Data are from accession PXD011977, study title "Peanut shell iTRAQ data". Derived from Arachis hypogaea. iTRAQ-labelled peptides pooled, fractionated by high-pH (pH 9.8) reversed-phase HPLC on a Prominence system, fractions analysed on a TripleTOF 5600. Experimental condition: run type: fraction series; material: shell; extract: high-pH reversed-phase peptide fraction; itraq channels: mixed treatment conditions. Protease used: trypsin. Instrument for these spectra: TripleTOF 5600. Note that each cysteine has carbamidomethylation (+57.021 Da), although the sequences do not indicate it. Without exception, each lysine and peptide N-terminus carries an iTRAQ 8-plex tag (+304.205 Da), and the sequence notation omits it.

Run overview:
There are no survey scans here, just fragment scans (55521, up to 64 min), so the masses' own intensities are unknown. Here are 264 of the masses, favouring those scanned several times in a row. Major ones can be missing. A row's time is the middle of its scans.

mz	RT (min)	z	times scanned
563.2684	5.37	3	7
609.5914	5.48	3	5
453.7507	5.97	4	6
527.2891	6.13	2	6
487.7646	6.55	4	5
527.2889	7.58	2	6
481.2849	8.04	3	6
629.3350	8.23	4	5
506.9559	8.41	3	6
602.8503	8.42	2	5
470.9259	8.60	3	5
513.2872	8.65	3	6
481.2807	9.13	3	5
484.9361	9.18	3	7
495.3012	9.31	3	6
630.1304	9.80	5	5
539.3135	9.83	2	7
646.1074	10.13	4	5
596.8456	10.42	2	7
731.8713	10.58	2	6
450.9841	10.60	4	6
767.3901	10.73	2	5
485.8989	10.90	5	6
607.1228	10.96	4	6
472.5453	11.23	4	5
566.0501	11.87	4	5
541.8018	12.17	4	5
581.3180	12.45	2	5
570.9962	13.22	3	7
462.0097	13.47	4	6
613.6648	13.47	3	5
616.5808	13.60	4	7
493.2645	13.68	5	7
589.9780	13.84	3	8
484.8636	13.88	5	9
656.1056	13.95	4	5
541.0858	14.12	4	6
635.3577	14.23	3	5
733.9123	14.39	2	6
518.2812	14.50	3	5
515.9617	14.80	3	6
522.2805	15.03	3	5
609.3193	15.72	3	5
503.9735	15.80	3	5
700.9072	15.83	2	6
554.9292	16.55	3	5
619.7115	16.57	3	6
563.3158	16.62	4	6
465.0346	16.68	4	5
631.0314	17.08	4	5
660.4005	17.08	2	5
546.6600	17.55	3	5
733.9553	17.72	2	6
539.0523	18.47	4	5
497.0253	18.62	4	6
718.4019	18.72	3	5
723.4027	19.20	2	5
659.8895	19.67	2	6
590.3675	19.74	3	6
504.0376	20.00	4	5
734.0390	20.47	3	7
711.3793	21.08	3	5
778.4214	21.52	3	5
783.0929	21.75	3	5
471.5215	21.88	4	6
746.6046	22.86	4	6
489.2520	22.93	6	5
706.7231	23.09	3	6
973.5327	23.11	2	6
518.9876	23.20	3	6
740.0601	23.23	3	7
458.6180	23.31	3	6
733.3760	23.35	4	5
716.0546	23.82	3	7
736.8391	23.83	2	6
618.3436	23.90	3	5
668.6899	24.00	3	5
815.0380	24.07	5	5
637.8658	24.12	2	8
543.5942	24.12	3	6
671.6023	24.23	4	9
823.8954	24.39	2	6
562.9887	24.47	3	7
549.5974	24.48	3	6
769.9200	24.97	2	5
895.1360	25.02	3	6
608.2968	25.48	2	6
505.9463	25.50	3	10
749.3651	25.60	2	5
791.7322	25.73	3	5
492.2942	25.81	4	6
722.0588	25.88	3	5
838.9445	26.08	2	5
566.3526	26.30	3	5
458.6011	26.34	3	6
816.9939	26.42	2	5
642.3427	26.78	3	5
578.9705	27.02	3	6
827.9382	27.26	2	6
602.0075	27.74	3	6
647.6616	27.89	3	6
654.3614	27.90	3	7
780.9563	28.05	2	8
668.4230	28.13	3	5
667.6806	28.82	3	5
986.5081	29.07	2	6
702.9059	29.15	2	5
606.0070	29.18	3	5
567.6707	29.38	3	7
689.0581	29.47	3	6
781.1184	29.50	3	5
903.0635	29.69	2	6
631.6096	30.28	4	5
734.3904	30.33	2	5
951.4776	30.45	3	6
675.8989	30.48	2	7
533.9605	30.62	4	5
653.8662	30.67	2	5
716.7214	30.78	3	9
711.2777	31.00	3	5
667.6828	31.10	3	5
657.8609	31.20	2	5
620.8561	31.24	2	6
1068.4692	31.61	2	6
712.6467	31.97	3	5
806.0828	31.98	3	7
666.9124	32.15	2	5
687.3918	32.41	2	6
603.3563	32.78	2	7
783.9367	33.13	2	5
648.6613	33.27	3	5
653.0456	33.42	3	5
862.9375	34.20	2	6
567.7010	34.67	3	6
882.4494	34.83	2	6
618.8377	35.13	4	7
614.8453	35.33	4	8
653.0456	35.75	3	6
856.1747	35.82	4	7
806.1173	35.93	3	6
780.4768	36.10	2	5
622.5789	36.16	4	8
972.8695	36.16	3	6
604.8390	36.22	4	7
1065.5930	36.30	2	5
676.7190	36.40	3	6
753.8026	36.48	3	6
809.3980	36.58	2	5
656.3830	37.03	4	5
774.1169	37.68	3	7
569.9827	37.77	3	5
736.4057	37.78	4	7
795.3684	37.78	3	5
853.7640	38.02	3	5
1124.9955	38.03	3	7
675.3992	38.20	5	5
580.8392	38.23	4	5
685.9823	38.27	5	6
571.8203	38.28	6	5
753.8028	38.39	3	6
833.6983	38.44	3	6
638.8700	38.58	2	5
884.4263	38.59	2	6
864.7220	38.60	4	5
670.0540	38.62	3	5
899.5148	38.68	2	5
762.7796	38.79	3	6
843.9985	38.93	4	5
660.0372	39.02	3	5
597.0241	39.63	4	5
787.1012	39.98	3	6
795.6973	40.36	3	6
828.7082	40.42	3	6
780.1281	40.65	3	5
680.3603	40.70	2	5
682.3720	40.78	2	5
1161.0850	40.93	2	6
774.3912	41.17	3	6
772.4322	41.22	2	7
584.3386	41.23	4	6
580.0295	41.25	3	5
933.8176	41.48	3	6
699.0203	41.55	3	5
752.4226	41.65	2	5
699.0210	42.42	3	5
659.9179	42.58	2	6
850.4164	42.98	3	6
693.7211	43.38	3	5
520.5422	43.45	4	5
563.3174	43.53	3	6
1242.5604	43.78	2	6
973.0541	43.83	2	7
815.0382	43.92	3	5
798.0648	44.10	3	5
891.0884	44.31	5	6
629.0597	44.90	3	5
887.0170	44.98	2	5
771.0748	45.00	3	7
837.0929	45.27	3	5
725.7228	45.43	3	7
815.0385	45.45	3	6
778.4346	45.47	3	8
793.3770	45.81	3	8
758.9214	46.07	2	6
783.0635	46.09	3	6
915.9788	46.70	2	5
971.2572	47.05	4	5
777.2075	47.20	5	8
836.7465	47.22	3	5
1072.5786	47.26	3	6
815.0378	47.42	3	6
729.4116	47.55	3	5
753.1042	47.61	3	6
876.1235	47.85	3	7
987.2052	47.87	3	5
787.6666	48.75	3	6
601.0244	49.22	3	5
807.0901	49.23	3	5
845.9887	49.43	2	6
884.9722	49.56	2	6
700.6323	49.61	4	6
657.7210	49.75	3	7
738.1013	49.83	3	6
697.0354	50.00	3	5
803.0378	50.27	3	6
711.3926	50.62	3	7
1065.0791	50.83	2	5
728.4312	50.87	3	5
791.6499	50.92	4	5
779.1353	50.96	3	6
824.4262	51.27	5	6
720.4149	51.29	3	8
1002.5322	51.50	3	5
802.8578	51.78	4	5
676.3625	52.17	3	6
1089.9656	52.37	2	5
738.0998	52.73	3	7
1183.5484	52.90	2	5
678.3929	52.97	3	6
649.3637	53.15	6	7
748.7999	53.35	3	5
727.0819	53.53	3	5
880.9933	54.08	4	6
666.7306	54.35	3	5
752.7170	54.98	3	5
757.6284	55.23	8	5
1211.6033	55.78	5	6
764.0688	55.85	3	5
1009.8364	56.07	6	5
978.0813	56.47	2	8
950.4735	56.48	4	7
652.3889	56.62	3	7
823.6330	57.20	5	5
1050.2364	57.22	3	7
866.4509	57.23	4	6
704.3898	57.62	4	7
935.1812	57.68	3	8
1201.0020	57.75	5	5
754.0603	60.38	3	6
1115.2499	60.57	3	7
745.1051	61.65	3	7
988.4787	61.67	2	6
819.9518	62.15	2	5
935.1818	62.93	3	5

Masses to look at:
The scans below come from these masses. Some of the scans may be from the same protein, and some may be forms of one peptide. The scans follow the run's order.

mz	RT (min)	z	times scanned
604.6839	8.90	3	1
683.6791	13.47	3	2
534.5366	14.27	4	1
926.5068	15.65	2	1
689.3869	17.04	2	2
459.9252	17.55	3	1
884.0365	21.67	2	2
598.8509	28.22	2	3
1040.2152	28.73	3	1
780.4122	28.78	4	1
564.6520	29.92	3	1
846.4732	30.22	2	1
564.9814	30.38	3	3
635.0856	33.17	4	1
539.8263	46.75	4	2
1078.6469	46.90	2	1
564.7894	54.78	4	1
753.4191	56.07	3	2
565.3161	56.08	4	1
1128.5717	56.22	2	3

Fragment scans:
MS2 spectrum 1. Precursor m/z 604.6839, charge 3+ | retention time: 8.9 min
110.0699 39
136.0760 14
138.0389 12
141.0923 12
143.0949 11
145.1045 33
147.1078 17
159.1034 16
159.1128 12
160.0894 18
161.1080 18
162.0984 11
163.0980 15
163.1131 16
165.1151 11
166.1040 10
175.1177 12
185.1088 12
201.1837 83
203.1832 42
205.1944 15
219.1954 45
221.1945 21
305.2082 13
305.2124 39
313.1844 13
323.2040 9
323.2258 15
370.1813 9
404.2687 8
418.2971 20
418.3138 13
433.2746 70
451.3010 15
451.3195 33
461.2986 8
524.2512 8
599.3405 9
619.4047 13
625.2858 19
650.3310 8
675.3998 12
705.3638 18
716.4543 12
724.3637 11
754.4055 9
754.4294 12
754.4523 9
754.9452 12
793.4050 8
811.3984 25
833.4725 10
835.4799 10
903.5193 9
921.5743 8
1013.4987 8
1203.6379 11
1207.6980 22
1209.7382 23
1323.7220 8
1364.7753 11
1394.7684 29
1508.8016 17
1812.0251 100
Ion assignments: intact tag (305.2124); b1 (418.2971); y1 (451.3195); y5 2+ (461.2986); b4 (675.3998); y5 (921.5743); y9 (1323.7220); y10 (1394.7684)
Assignment: LAGESESNLRK, highly likely
Source protein: Cell division cycle protein 48 (Ahy_A06g028577, A0A445CRD7)

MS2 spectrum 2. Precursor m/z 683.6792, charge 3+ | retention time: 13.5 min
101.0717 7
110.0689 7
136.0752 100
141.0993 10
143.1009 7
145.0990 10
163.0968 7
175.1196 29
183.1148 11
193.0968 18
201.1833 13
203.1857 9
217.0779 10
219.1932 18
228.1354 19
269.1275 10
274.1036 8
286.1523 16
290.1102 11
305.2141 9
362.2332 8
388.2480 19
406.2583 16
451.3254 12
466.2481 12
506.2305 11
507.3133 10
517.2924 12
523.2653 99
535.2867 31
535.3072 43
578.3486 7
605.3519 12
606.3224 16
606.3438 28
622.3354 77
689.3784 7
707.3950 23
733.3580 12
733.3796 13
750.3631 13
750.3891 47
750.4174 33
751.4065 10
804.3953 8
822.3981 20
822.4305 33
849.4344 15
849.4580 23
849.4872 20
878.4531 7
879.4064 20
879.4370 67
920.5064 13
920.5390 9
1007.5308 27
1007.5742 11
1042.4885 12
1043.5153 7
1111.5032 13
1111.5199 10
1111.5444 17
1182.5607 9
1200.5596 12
Ion assignments: Imm-Q (101.0717); Imm-Y (136.0752); y1 (175.1196); int(VQ) (228.1354); int(TDG) (274.1036); y2-NH3 (286.1523); intact tag (305.2141); b1 (406.2583); y3 (466.2481); y4-NH3 (506.2305); a2 (507.3133); b2-H2O (517.2924); y4 (523.2653); b2 (535.3072); a3 (578.3486); b3 (606.3438); y5 (622.3354); b4-H2O (689.3784); b4 (707.3950); y6-NH3 (733.3580); y6 (750.3891); b5-H2O (804.3953); y15 2+ (822.3981); b5 (822.4305); y7 (849.4580); b6 (879.4370); y8 (920.5064); y9 (1007.5308); b7 (1042.4885); b8-H2O (1111.5199); b9-H2O (1182.5607); b9 (1200.5596)
Assignment: TEATDGYSAVQVGYQR, almost certain
Source protein: Large ribosomal subunit protein uL3c (Ahy_A03g014243, A0A445DX93)

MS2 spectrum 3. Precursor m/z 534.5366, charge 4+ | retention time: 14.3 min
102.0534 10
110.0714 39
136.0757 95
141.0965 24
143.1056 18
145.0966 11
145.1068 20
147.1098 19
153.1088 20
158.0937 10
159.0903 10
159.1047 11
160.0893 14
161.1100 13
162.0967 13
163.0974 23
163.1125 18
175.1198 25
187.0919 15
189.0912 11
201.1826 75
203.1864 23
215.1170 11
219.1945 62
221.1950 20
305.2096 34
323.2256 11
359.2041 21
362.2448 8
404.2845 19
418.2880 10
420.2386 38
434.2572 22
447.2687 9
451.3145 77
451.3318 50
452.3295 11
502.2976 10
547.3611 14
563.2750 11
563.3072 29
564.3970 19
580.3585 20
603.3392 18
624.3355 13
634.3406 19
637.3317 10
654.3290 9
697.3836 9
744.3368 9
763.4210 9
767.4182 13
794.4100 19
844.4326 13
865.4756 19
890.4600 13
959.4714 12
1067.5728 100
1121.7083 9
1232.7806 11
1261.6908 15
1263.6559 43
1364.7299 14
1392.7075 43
Ion assignments: Imm-E (102.0534); Imm-Y (136.0757); intact tag (305.2096); b1 (420.2386); b5 2+ (447.2687); y1 (451.3145); y2 (580.3585); b3 (624.3355); b9 (1263.6559); b10 (1392.7075)
Assignment: DFGIRPSADEYEK, almost certain
Source protein: Pentacotripeptide-repeat region of PRORP domain-containing protein (Ahy_B05g076228, A0A444Z2T1)

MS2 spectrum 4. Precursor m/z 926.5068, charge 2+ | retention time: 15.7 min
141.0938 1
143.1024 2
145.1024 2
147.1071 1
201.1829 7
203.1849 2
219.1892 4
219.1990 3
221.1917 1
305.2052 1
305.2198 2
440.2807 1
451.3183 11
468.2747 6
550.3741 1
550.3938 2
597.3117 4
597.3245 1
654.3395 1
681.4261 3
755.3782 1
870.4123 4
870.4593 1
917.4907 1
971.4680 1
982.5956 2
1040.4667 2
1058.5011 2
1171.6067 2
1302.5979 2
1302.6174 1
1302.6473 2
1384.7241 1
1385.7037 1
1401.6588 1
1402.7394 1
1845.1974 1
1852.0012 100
Ion assignments: a1 (440.2807); y1 (451.3183); b1 (468.2747); y2 (550.3938); b2 (597.3245); b3 (654.3395); y3 (681.4261); b4 (755.3782); b5 (870.4123); precursor-H2O 2+ (917.4907); b6 (971.4680); y6 (982.5956); b7-H2O (1040.4667); b7 (1058.5011); b9 (1302.6174); y10 (1384.7241); precursor (1852.0012)
Assignment: YEGTDTSIMVK, almost certain
Source protein: 5-oxoprolinase (Ahy_B10g101217, A0A444WYV4)

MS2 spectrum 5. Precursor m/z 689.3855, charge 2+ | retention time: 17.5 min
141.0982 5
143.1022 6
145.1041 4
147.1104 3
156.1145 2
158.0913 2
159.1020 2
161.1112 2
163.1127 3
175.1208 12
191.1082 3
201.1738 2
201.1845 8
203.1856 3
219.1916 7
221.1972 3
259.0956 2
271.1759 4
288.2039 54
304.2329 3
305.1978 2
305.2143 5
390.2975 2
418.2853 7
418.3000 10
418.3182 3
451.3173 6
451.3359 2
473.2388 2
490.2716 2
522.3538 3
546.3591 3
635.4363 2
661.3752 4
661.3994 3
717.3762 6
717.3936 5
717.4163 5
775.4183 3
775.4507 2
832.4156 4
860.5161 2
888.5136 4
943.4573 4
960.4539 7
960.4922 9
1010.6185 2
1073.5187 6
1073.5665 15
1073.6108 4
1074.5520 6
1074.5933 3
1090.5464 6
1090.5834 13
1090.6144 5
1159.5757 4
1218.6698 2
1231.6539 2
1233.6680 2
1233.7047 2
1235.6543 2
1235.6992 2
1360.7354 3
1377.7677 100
Ion assignments: y1-NH3 (158.0913); y1 (175.1208); y2-NH3 (271.1759); y2 (288.2039); intact tag (305.2143); a1 (390.2975); b1 (418.3000); y4-NH3 (473.2388); y4 (490.2716); b2 (546.3591); b3 (661.3752); y6 (717.3936); b4 (775.4183); y7 (832.4156); a5 (860.5161); b5 (888.5136); y8-NH3 (943.4573); y8 (960.4922); b7-NH3 (1073.5665); b7 (1090.5834); precursor (1377.7677)
Assignment: IQDNLSDLR, almost certain
Source protein: 5-oxoprolinase (Ahy_B10g101217, A0A444WYV4)

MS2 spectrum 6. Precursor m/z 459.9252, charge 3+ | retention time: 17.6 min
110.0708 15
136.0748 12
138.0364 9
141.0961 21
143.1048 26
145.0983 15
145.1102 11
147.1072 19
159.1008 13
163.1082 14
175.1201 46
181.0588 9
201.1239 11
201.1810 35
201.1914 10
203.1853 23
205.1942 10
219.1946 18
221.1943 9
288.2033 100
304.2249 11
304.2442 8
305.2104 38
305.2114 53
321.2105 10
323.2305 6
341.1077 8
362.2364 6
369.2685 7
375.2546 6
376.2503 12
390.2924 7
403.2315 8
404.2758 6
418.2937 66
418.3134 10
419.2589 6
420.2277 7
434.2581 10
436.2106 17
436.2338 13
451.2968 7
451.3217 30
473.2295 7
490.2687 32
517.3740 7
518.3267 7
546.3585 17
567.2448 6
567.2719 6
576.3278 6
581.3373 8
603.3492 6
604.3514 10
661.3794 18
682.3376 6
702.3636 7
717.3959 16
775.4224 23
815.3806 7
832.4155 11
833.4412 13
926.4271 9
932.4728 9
Same neutral mass as scan 5, in a different charge state and at about the same time. Shared peaks include scan 5's b2, b3, b4, y1, y2, y4, y6 and y7.
Ion assignments: y1 (175.1201); y2 (288.2033); intact tag (305.2114); y3 (403.2315); b1 (418.2937); y4-NH3 (473.2295); y4 (490.2687); b2 (546.3585); y5 (603.3492); b3 (661.3794); y6 (717.3959); b4 (775.4224); y7-NH3 (815.3806); y7 (832.4155)
Assignment: IQDNLSDLR, almost certain
Source protein: 5-oxoprolinase (Ahy_B10g101217, A0A444WYV4)

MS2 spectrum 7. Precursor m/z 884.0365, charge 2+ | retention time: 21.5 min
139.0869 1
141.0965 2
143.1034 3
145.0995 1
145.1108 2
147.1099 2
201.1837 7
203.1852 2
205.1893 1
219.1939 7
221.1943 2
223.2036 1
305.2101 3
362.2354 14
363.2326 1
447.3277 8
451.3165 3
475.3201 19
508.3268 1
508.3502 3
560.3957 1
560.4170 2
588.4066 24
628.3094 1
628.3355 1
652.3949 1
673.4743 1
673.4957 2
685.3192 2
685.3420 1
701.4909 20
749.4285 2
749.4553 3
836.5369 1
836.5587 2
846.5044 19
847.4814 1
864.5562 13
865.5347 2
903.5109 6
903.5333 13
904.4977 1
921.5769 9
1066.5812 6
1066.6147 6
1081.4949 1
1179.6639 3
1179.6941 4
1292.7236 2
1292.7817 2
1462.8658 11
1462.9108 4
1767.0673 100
Ion assignments: b1 (362.2354); a2 (447.3277); y1 (451.3165); b2 (475.3201); a3 (560.4170); b3 (588.4066); y4 (652.3949); a4 (673.4957); b4 (701.4909); y5 (749.4553); a5 (836.5587); y6 (846.5044); b5 (864.5562); y7 (903.5109); b6 (921.5769); y8 (1066.5812); y9 (1179.6639); precursor (1767.0673)
Assignment: GILLYGPPGSGK, almost certain
Source protein: Cell division cycle protein 48 (Ahy_A06g028577, A0A445CRD7)

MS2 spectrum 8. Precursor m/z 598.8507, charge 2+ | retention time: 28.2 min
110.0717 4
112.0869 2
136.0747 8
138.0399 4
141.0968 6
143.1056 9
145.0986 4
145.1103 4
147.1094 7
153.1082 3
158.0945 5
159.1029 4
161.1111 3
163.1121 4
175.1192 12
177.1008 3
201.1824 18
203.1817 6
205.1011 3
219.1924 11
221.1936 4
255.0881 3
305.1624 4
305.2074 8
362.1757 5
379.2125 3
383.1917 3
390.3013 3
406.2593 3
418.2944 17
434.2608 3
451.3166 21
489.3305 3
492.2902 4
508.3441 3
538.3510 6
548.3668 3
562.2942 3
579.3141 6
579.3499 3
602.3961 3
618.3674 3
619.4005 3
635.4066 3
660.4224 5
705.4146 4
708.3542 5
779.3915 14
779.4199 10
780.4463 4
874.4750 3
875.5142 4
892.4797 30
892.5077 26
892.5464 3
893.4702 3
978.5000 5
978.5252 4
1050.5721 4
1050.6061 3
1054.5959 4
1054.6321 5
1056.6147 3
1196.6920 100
Ion assignments: Imm-R-NH3 (112.0869); y1-NH3 (158.0945); y1 (175.1192); y2-NH3 (305.1624); y3-NH3 (362.1757); y3 (379.2125); a1 (390.3013); b1 (418.2944); b2 (489.3305); y4 (492.2902); y5-NH3 (562.2942); y5 (579.3141); b3 (618.3674); b4 (705.4146); y6 (708.3542); y7 (779.3915); b6 (875.5142); precursor (1196.6920)
Assignment: LAESLGFR, almost certain
Source protein: 5-oxoprolinase (Ahy_B10g101217, A0A444WYV4)

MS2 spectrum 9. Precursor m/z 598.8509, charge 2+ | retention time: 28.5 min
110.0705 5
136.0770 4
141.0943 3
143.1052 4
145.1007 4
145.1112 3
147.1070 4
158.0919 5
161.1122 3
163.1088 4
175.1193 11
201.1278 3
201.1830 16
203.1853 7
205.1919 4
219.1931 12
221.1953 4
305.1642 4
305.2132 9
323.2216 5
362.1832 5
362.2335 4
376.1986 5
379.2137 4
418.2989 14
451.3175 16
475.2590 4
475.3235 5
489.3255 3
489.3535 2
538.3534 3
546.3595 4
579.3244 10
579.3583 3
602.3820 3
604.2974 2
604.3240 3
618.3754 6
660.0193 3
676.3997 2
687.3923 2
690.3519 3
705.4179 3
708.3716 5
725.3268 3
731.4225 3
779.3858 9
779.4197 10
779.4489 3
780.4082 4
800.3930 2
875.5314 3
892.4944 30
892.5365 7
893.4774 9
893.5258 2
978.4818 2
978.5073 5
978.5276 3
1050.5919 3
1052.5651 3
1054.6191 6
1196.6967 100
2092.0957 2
The same precursor as scan 8 and at about the same time. Shared peaks include scan 8's b1, b2, b3, b4, b6, y1, y3 and y5.
Ion assignments: y1-NH3 (158.0919); y1 (175.1193); y2-NH3 (305.1642); intact tag (305.2132); y3-NH3 (362.1832); y3 (379.2137); b1 (418.2989); y4-NH3 (475.2590); b2 (489.3255); y5 (579.3244); b3 (618.3754); b4-H2O (687.3923); y6-H2O (690.3519); b4 (705.4179); y6 (708.3716); y7 (779.4197); b6 (875.5314); precursor (1196.6967)
Assignment: LAESLGFR, almost certain
Source protein: 5-oxoprolinase (Ahy_B10g101217, A0A444WYV4)

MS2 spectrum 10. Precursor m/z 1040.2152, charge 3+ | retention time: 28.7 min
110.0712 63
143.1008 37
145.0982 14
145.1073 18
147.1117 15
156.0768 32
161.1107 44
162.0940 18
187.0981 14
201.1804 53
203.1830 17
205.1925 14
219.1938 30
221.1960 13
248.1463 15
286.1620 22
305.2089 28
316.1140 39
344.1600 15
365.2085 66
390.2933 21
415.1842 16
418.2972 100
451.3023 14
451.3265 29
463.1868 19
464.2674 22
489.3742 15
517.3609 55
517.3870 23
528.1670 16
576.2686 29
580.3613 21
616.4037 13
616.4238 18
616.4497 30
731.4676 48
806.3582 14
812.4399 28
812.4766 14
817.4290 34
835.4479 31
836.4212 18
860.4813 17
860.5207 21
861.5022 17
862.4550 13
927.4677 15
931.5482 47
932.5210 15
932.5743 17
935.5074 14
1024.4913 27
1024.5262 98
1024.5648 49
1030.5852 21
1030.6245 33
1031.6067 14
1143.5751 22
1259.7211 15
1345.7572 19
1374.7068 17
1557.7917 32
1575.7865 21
Ion assignments: Imm-H (110.0712); int(DEA) (316.1140); int(VDEA) (415.1842); b1 (418.2972); y1 (451.3265); a2 (489.3742); b2 (517.3609); y2 (580.3613); b3 (616.4238); b4 (731.4676); y4 (812.4399); y5 (927.4677); b6 (931.5482); y6 (1024.5262); b7 (1030.6245); y7-H2O (1143.5751); b10 (1374.7068); b12-H2O (1557.7917); b12 (1575.7865)
Assignment: LVVDEAVNDDNSVVALHPDTMEK, almost certain
Source protein: Cell division cycle protein 48 (Ahy_A06g028577, A0A445CRD7)

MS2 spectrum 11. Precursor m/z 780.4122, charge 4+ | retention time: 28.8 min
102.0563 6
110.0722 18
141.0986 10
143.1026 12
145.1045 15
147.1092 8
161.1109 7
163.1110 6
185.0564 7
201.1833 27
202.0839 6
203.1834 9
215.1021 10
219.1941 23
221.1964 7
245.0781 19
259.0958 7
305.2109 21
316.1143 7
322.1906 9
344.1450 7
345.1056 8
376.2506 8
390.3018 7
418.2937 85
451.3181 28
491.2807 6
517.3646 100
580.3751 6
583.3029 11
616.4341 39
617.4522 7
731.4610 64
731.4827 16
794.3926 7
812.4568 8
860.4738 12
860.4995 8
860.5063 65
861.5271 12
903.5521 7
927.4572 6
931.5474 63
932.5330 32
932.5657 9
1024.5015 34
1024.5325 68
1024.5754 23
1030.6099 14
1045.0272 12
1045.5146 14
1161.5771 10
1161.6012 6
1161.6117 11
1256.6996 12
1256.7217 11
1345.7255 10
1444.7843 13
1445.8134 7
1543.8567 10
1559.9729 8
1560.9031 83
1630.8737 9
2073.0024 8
The same neutral mass as scan 10, at another charge and at about the same time. Recurring here: scan 10's b2, b3, b4, b6, b7, y1, y4 and y6.
Ion assignments: Imm-E (102.0563); Imm-H (110.0722); int(NS) (202.0839); int(VD) (215.1021); int(DE) (245.0781); intact tag (305.2109); int(DEA) (316.1143); int(ALH) (322.1906); int(VDE) (344.1450); int(NDD) (345.1056); a1 (390.3018); b1 (418.2937); y1 (451.3181); b2 (517.3646); b3 (616.4341); b4 (731.4610); y4 (812.4568); b5 (860.5063); a6 (903.5521); b6 (931.5474); y6 (1024.5325); b7 (1030.6099); y16 2+ (1045.0272); y7 (1161.5771); y9 (1345.7255); y10 (1444.7843); y11 (1543.8567); y12 (1630.8737)
Assignment: LVVDEAVNDDNSVVALHPDTMEK, almost certain
Source protein: Cell division cycle protein 48 (Ahy_A06g028577, A0A445CRD7)

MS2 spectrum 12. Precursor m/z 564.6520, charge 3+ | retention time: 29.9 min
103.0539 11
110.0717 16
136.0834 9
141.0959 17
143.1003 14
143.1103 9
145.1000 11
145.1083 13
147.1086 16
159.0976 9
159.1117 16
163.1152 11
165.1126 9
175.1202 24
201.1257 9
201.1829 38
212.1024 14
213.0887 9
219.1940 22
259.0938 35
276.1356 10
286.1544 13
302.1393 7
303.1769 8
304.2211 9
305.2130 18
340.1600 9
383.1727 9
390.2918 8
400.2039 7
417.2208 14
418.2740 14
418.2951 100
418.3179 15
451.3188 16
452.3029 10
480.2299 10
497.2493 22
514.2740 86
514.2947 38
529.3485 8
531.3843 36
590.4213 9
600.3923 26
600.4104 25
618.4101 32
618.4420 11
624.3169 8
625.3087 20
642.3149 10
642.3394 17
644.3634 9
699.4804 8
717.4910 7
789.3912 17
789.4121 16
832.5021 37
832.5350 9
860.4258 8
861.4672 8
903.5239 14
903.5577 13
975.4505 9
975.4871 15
Ion assignments: y1 (175.1202); int(PN) (212.1024); int(FQ) (276.1356); y2-NH3 (286.1544); y2 (303.1769); intact tag (305.2130); int(QPN) (340.1600); y3 (417.2208); b1 (418.2951); y4-NH3 (497.2493); y4 (514.2740); b2 (531.3843); a3 (590.4213); b3-H2O (600.4104); b3 (618.4101); y5-NH3 (625.3087); y5 (642.3394); b4-H2O (699.4804); b4 (717.4910); y6 (789.3912); b5 (832.5021); y7 (860.4258); b6 (903.5577); y8 (975.4505)
Assignment: LLSVDAFQPNQR, almost certain
Source protein: Large ribosomal subunit protein uL3c (Ahy_A03g014243, A0A445DX93)

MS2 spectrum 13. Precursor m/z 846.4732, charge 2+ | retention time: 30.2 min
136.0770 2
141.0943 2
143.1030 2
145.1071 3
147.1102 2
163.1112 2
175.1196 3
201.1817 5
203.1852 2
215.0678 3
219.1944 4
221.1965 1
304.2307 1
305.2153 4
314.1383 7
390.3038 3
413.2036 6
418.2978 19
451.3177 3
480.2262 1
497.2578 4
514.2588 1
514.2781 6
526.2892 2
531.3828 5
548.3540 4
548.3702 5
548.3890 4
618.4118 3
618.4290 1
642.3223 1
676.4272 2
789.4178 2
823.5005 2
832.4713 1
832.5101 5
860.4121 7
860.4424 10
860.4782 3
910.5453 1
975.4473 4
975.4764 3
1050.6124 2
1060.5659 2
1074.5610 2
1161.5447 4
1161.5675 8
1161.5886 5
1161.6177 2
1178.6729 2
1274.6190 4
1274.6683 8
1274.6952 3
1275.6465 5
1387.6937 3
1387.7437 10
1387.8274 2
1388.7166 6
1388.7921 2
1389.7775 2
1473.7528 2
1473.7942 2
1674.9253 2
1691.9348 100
Same neutral mass as scan 12, at another charge and at about the same time. The peaks in common include scan 12's b1, b2, b3, b5, y1, y4 and y7.
Ion assignments: y1 (175.1196); intact tag (305.2153); a1 (390.3038); b1 (418.2978); y4 (514.2781); b2 (531.3828); b3 (618.4118); y5 (642.3223); b5 (832.5101); y7 (860.4424); y8 (975.4764); b7 (1050.6124); y10 (1161.5675); b8 (1178.6729); y11 (1274.6683); b10 (1389.7775); precursor (1691.9348)
Assignment: LLSVDAFQPNQR, almost certain
Source protein: Large ribosomal subunit protein uL3c (Ahy_A03g014243, A0A445DX93)

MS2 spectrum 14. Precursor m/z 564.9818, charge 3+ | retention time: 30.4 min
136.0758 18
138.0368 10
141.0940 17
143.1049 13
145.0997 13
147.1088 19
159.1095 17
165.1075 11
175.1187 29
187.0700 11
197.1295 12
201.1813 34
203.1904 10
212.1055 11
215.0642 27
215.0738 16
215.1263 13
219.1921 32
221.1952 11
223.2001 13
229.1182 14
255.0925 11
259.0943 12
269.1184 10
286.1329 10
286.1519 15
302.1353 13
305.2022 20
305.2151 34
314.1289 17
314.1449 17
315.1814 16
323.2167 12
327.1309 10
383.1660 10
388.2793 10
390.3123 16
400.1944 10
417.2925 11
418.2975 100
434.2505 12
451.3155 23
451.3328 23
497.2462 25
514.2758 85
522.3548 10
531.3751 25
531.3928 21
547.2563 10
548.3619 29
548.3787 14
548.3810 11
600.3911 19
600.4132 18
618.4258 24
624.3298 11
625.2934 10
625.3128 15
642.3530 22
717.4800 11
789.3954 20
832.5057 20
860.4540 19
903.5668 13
Ion assignments: y1 (175.1187); y2-NH3 (286.1519); int(SVD) (302.1353); y3-NH3 (400.1944); b1 (418.2975); y4-NH3 (497.2462); y4 (514.2758); b2 (531.3751); b3-H2O (600.4132); y5-NH3 (625.3128); b4 (717.4800); y6 (789.3954); b5 (832.5057); y7 (860.4540)
Assignment: LLSVDAFQPNQR isolated at M+1, highly likely
Source protein: Large ribosomal subunit protein uL3c (Ahy_A03g014243, A0A445DX93)

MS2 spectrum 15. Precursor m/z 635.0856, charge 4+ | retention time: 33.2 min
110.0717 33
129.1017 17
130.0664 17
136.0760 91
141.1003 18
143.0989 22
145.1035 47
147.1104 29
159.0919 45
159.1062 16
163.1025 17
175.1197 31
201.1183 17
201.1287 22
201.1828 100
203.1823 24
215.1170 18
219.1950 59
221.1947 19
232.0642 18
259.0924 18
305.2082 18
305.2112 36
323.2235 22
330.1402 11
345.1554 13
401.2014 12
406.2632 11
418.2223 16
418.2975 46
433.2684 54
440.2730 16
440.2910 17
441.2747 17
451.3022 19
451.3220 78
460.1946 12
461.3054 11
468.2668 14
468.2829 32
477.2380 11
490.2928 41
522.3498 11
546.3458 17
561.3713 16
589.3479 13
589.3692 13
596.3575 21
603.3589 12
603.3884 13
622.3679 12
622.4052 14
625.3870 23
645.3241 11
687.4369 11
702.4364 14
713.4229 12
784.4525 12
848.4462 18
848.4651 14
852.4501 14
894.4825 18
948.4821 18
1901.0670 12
Ion assignments: Imm-Y (136.0760); b1 (433.2684); y1 (451.3220); b2 (490.2928); a3 (561.3713); b3 (589.3692); b6 (848.4462)
Assignment: QGVGSDVESIYVDDFGNK, highly likely
Source protein: ent-kaurene monooxygenase (Ahy_A07g037425, A0A445CIT2)

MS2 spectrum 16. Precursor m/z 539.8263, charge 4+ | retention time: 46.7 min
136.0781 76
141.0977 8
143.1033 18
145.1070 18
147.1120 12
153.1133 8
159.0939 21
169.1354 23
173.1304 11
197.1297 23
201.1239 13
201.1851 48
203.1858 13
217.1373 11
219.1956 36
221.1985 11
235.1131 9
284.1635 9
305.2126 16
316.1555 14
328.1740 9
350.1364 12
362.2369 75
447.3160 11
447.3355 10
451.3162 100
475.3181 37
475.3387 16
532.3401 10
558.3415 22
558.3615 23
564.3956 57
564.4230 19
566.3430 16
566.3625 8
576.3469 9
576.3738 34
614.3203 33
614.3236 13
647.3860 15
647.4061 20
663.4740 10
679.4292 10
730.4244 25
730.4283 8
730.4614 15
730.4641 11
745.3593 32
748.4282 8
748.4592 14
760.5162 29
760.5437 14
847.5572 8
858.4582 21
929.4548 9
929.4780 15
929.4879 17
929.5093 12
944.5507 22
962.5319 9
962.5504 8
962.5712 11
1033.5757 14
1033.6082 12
Ion assignments: Imm-Y (136.0781); int(PV-CO) (169.1354); int(TV-CO) (173.1304); int(PV) (197.1297); int(TV) (201.1239); int(SPV) (284.1635); intact tag (305.2126); int(DAY) (350.1364); b1 (362.2369); a2 (447.3160); y1 (451.3162); b2 (475.3181); b3-H2O (558.3615); y2 (564.3956); b3 (576.3738); b4 (647.4061); y3 (663.4740); b5-H2O (730.4283); b5 (748.4592); y4 (760.5162); y5 (847.5572); b7-H2O (944.5507); b7 (962.5504); b8 (1033.5757)
Assignment: GLTATVDAYLSPVIK, almost certain
Source protein: 5-oxoprolinase (Ahy_B10g101217, A0A444WYV4)
Probable second peptide in the scan: GHDMLAPFTAGWQTTDVNPLVIDK [z=6] - y2 (566.3430); b3 (614.3236); y3 (679.4292); b4 (745.3593); b6 (929.4879)

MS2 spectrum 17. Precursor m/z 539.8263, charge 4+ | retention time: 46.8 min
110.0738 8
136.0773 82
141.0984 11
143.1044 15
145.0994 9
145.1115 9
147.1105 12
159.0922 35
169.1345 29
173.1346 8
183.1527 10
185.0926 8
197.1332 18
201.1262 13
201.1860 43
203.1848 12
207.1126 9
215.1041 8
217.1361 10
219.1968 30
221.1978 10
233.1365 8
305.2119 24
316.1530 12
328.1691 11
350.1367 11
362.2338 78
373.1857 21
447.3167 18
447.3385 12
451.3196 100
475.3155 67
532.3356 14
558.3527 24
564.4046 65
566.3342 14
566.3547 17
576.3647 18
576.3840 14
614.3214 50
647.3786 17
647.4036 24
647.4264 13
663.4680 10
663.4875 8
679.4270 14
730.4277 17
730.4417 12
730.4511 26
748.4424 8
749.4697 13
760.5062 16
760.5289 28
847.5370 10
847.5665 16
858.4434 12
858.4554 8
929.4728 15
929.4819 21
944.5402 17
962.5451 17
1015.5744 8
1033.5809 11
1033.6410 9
The same precursor as scan 16 and at about the same time. Shared peaks include scan 16's b5, b7, b8, y1, y2, y3, y4 and y5.
Ion assignments: Imm-Y (136.0773); int(SP) (185.0926); int(VD) (215.1041); intact tag (305.2119); int(DAY) (350.1367); b1 (362.2338); a2 (447.3167); y1 (451.3196); b2 (475.3155); b3-H2O (558.3527); y2 (564.4046); b3 (576.3647); b4 (647.4036); y3 (663.4680); b5-H2O (730.4417); b5 (748.4424); y4 (760.5289); y5 (847.5665); b7-H2O (944.5402); b7 (962.5451); b8-H2O (1015.5744); b8 (1033.5809)
Assignment: GLTATVDAYLSPVIK, almost certain
Source protein: 5-oxoprolinase (Ahy_B10g101217, A0A444WYV4)
Probable second peptide in the scan: GHDMLAPFTAGWQTTDVNPLVIDK [z=6] - b3 (614.3214); y3 (679.4270); b5 (858.4434); b6 (929.4819)

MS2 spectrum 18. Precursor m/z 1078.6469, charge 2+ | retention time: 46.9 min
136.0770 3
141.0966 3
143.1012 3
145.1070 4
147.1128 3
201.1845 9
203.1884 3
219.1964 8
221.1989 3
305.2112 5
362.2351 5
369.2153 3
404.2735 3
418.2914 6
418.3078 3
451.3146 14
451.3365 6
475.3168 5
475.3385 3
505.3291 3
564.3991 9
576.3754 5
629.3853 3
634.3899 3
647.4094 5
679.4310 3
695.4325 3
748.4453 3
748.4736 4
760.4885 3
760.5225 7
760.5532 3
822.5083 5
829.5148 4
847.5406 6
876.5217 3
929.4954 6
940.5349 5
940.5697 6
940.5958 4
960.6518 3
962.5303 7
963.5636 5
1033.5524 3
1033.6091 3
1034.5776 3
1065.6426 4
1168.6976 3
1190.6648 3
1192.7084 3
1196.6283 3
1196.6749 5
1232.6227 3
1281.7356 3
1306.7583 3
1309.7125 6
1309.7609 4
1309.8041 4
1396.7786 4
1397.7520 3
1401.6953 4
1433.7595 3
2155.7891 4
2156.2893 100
The same neutral mass as scan 16, at another charge and at about the same time. Recurring here: scan 16's b3, b4, b5, b7, y1, y2, y4 and y5.
Ion assignments: Imm-Y (136.0770); intact tag (305.2112); b1 (362.2351); y1 (451.3146); b2 (475.3168); y2 (564.3991); b3 (576.3754); b4-H2O (629.3853); b4 (647.4094); b5 (748.4453); y4 (760.5225); b6-H2O (829.5148); y5 (847.5406); y6 (960.6518); b7 (962.5303); b9 (1196.6283); a10 (1281.7356); b10 (1309.7125); y9 (1309.7609); b11 (1396.7786)
Assignment: GLTATVDAYLSPVIK, almost certain
Source protein: 5-oxoprolinase (Ahy_B10g101217, A0A444WYV4)

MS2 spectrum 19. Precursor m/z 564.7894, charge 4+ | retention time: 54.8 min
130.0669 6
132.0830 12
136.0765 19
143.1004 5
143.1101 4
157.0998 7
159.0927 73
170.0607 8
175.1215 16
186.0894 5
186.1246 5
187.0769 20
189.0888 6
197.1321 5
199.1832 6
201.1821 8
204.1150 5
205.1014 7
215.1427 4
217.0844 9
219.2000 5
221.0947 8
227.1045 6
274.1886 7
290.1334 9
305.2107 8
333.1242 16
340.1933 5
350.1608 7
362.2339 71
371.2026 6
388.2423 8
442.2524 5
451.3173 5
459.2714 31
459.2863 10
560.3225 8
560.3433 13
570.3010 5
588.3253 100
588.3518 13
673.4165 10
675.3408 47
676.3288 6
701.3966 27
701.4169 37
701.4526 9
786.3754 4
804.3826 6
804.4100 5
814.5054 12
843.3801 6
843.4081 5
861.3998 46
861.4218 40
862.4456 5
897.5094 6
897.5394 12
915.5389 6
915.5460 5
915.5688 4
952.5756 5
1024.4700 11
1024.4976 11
Ion assignments: Imm-W (159.0927); y1 (175.1215); int(AN) (186.0894); int(PE) (227.1045); y2 (274.1886); intact tag (305.2107); b1 (362.2339); y3-NH3 (371.2026); y4 (459.2714); b2 (459.2863); a3 (560.3433); y5-H2O (570.3010); b3 (588.3253); a4 (673.4165); y6 (675.3408); b4 (701.4169); y7-H2O (786.3754); y7 (804.3826); b5 (814.5054); y8-H2O (843.4081); y8 (861.3998); b6-H2O (897.5394); b6 (915.5460)
Assignment: GPELLTM[Oxidation]WFGESEANVR, almost certain
Source protein: Cell division cycle protein 48 (Ahy_A06g028577, A0A445CRD7)

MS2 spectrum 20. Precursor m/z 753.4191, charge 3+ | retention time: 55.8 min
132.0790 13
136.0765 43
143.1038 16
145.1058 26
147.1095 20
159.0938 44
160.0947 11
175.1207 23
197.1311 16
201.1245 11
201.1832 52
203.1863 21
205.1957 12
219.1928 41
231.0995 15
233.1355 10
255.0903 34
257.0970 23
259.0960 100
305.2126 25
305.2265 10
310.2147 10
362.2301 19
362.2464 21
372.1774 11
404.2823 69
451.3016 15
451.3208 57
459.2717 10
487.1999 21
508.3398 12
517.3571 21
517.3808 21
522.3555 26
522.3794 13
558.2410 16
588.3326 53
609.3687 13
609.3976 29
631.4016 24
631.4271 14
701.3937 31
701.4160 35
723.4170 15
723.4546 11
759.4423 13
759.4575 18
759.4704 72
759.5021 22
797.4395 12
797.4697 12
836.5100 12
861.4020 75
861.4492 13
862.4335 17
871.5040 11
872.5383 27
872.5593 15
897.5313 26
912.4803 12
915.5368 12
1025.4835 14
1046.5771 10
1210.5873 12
Ion assignments: intact tag (305.2126); b1 (404.2823); y1 (451.3208); b2 (517.3571); y2 (522.3555); y3 (609.3976); b3 (631.4016); b4 (759.4704); y5 (797.4395); y13-H2O 2+ (862.4335); b5 (872.5593); y6 (912.4803)
Assignment: VLNQLLTEMDGMSAK, almost certain
Source protein: Cell division cycle protein 48 (Ahy_A06g028577, A0A445CRD7)

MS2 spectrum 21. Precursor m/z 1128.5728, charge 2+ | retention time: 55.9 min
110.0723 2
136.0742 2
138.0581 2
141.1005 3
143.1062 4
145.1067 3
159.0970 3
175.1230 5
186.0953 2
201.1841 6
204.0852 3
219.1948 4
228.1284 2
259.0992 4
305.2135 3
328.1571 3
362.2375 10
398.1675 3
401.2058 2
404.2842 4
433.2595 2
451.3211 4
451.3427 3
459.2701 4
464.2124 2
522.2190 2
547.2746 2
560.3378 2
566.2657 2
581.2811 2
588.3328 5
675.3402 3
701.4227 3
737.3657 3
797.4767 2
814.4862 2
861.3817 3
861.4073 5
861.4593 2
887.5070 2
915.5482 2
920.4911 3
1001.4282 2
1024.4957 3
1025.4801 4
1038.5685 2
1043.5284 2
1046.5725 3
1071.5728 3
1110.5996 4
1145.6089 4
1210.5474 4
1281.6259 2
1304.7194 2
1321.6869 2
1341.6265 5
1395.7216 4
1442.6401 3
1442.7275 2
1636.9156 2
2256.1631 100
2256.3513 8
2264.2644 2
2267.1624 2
The same neutral mass as scan 19, at another charge. The peaks in common include that scan's b1, b3, b4, b5, b6, y4, y6 and y8.
Ion assignments: intact tag (305.2135); b1 (362.2375); y4 (459.2701); a3 (560.3378); b3 (588.3328); y6 (675.3402); b4 (701.4227); b5 (814.4862); y8 (861.4073); b6 (915.5482); b9 (1395.7216); y12 (1442.6401)
Assignment: GPELLTM[Oxidation]WFGESEANVR, about even; or GPELLTMW[Oxidation]FGESEANVR, about even
Source protein: Cell division cycle protein 48 (Ahy_A06g028577, A0A445CRD7)

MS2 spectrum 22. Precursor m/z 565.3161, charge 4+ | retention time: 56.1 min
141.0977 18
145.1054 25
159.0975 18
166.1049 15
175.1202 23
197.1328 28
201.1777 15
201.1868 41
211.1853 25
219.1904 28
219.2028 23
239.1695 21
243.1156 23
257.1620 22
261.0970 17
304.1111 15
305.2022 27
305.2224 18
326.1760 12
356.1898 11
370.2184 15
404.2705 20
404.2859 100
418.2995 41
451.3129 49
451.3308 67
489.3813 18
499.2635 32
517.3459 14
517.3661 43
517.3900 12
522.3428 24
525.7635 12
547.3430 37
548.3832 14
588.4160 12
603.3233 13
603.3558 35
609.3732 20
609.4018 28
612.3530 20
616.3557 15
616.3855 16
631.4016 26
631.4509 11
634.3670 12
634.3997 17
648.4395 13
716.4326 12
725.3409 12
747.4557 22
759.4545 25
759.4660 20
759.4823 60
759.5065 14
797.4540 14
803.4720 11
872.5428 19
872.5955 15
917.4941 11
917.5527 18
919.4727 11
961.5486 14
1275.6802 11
The same neutral mass as scan 20, at another charge and at about the same time. The peaks in common include that scan's b1, b2, b3, b4, b5, y1 and y5.
Ion assignments: y3 2+ (305.2022); b1 (404.2859); y1 (451.3129); b2 (517.3661); b3 (631.4016); b4 (759.4660); y5 (797.4540); b5 (872.5428); y14-NH3 2+ (919.4727)
Assignment: VLNQLLTEMDGMSAK, almost certain
Source protein: Cell division cycle protein 48 (Ahy_A06g028577, A0A445CRD7)

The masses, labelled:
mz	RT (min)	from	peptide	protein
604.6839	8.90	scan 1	LAGESESNLRK	Cell division cycle protein 48 (A0A445CRD7)
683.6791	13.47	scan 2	TEATDGYSAVQVGYQR	Large ribosomal subunit protein uL3c (A0A445DX93)
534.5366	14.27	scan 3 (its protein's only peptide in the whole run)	DFGIRPSADEYEK	Pentacotripeptide-repeat region of PRORP domain-containing protein (A0A444Z2T1) (rests on one peptide)
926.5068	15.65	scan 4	YEGTDTSIMVK	5-oxoprolinase (A0A444WYV4)
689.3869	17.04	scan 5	IQDNLSDLR	5-oxoprolinase (A0A444WYV4)
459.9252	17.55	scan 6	IQDNLSDLR	5-oxoprolinase (A0A444WYV4)
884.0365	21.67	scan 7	GILLYGPPGSGK	Cell division cycle protein 48 (A0A445CRD7)
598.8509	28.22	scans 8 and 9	LAESLGFR	5-oxoprolinase (A0A444WYV4)
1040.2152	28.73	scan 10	LVVDEAVNDDNSVVALHPDTMEK	Cell division cycle protein 48 (A0A445CRD7)
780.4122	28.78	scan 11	LVVDEAVNDDNSVVALHPDTMEK	Cell division cycle protein 48 (A0A445CRD7)
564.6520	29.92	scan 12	LLSVDAFQPNQR	Large ribosomal subunit protein uL3c (A0A445DX93)
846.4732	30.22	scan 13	LLSVDAFQPNQR	Large ribosomal subunit protein uL3c (A0A445DX93)
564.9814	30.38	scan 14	LLSVDAFQPNQR isolated at M+1	Large ribosomal subunit protein uL3c (A0A445DX93)
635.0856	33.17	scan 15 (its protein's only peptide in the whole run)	QGVGSDVESIYVDDFGNK	ent-kaurene monooxygenase (A0A445CIT2) (rests on one peptide)
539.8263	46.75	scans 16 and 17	GLTATVDAYLSPVIK	5-oxoprolinase (A0A444WYV4)
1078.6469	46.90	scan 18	GLTATVDAYLSPVIK	5-oxoprolinase (A0A444WYV4)
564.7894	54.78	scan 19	GPELLTM[Oxidation]WFGESEANVR	Cell division cycle protein 48 (A0A445CRD7)
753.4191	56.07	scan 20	VLNQLLTEMDGMSAK	Cell division cycle protein 48 (A0A445CRD7)
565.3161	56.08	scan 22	VLNQLLTEMDGMSAK	Cell division cycle protein 48 (A0A445CRD7)
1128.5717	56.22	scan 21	GPELLTM[Oxidation]WFGESEANVR (site uncertain)	Cell division cycle protein 48 (A0A445CRD7)

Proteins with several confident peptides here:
- Scans 1, 7, 10, 11, 19, 20, 21 and 22: 5 peptides of Cell division cycle protein 48 (Ahy_A06g028577, A0A445CRD7). These scans cover residues 31-53, 255-266, 293-303, 559-575 and 615-629 of its 817 residues.
- Scans 2, 12, 13 and 14: 2 peptides of Large ribosomal subunit protein uL3c (Ahy_A03g014243, A0A445DX93). These scans cover residues 91-106 and 136-147 of its 268 residues.
- Scans 4, 5, 6, 8, 9, 16, 17 and 18: 4 peptides of 5-oxoprolinase (Ahy_B10g101217, A0A444WYV4). These scans cover residues 216-223, 241-255, 591-601 and 922-930 of its 1271 residues.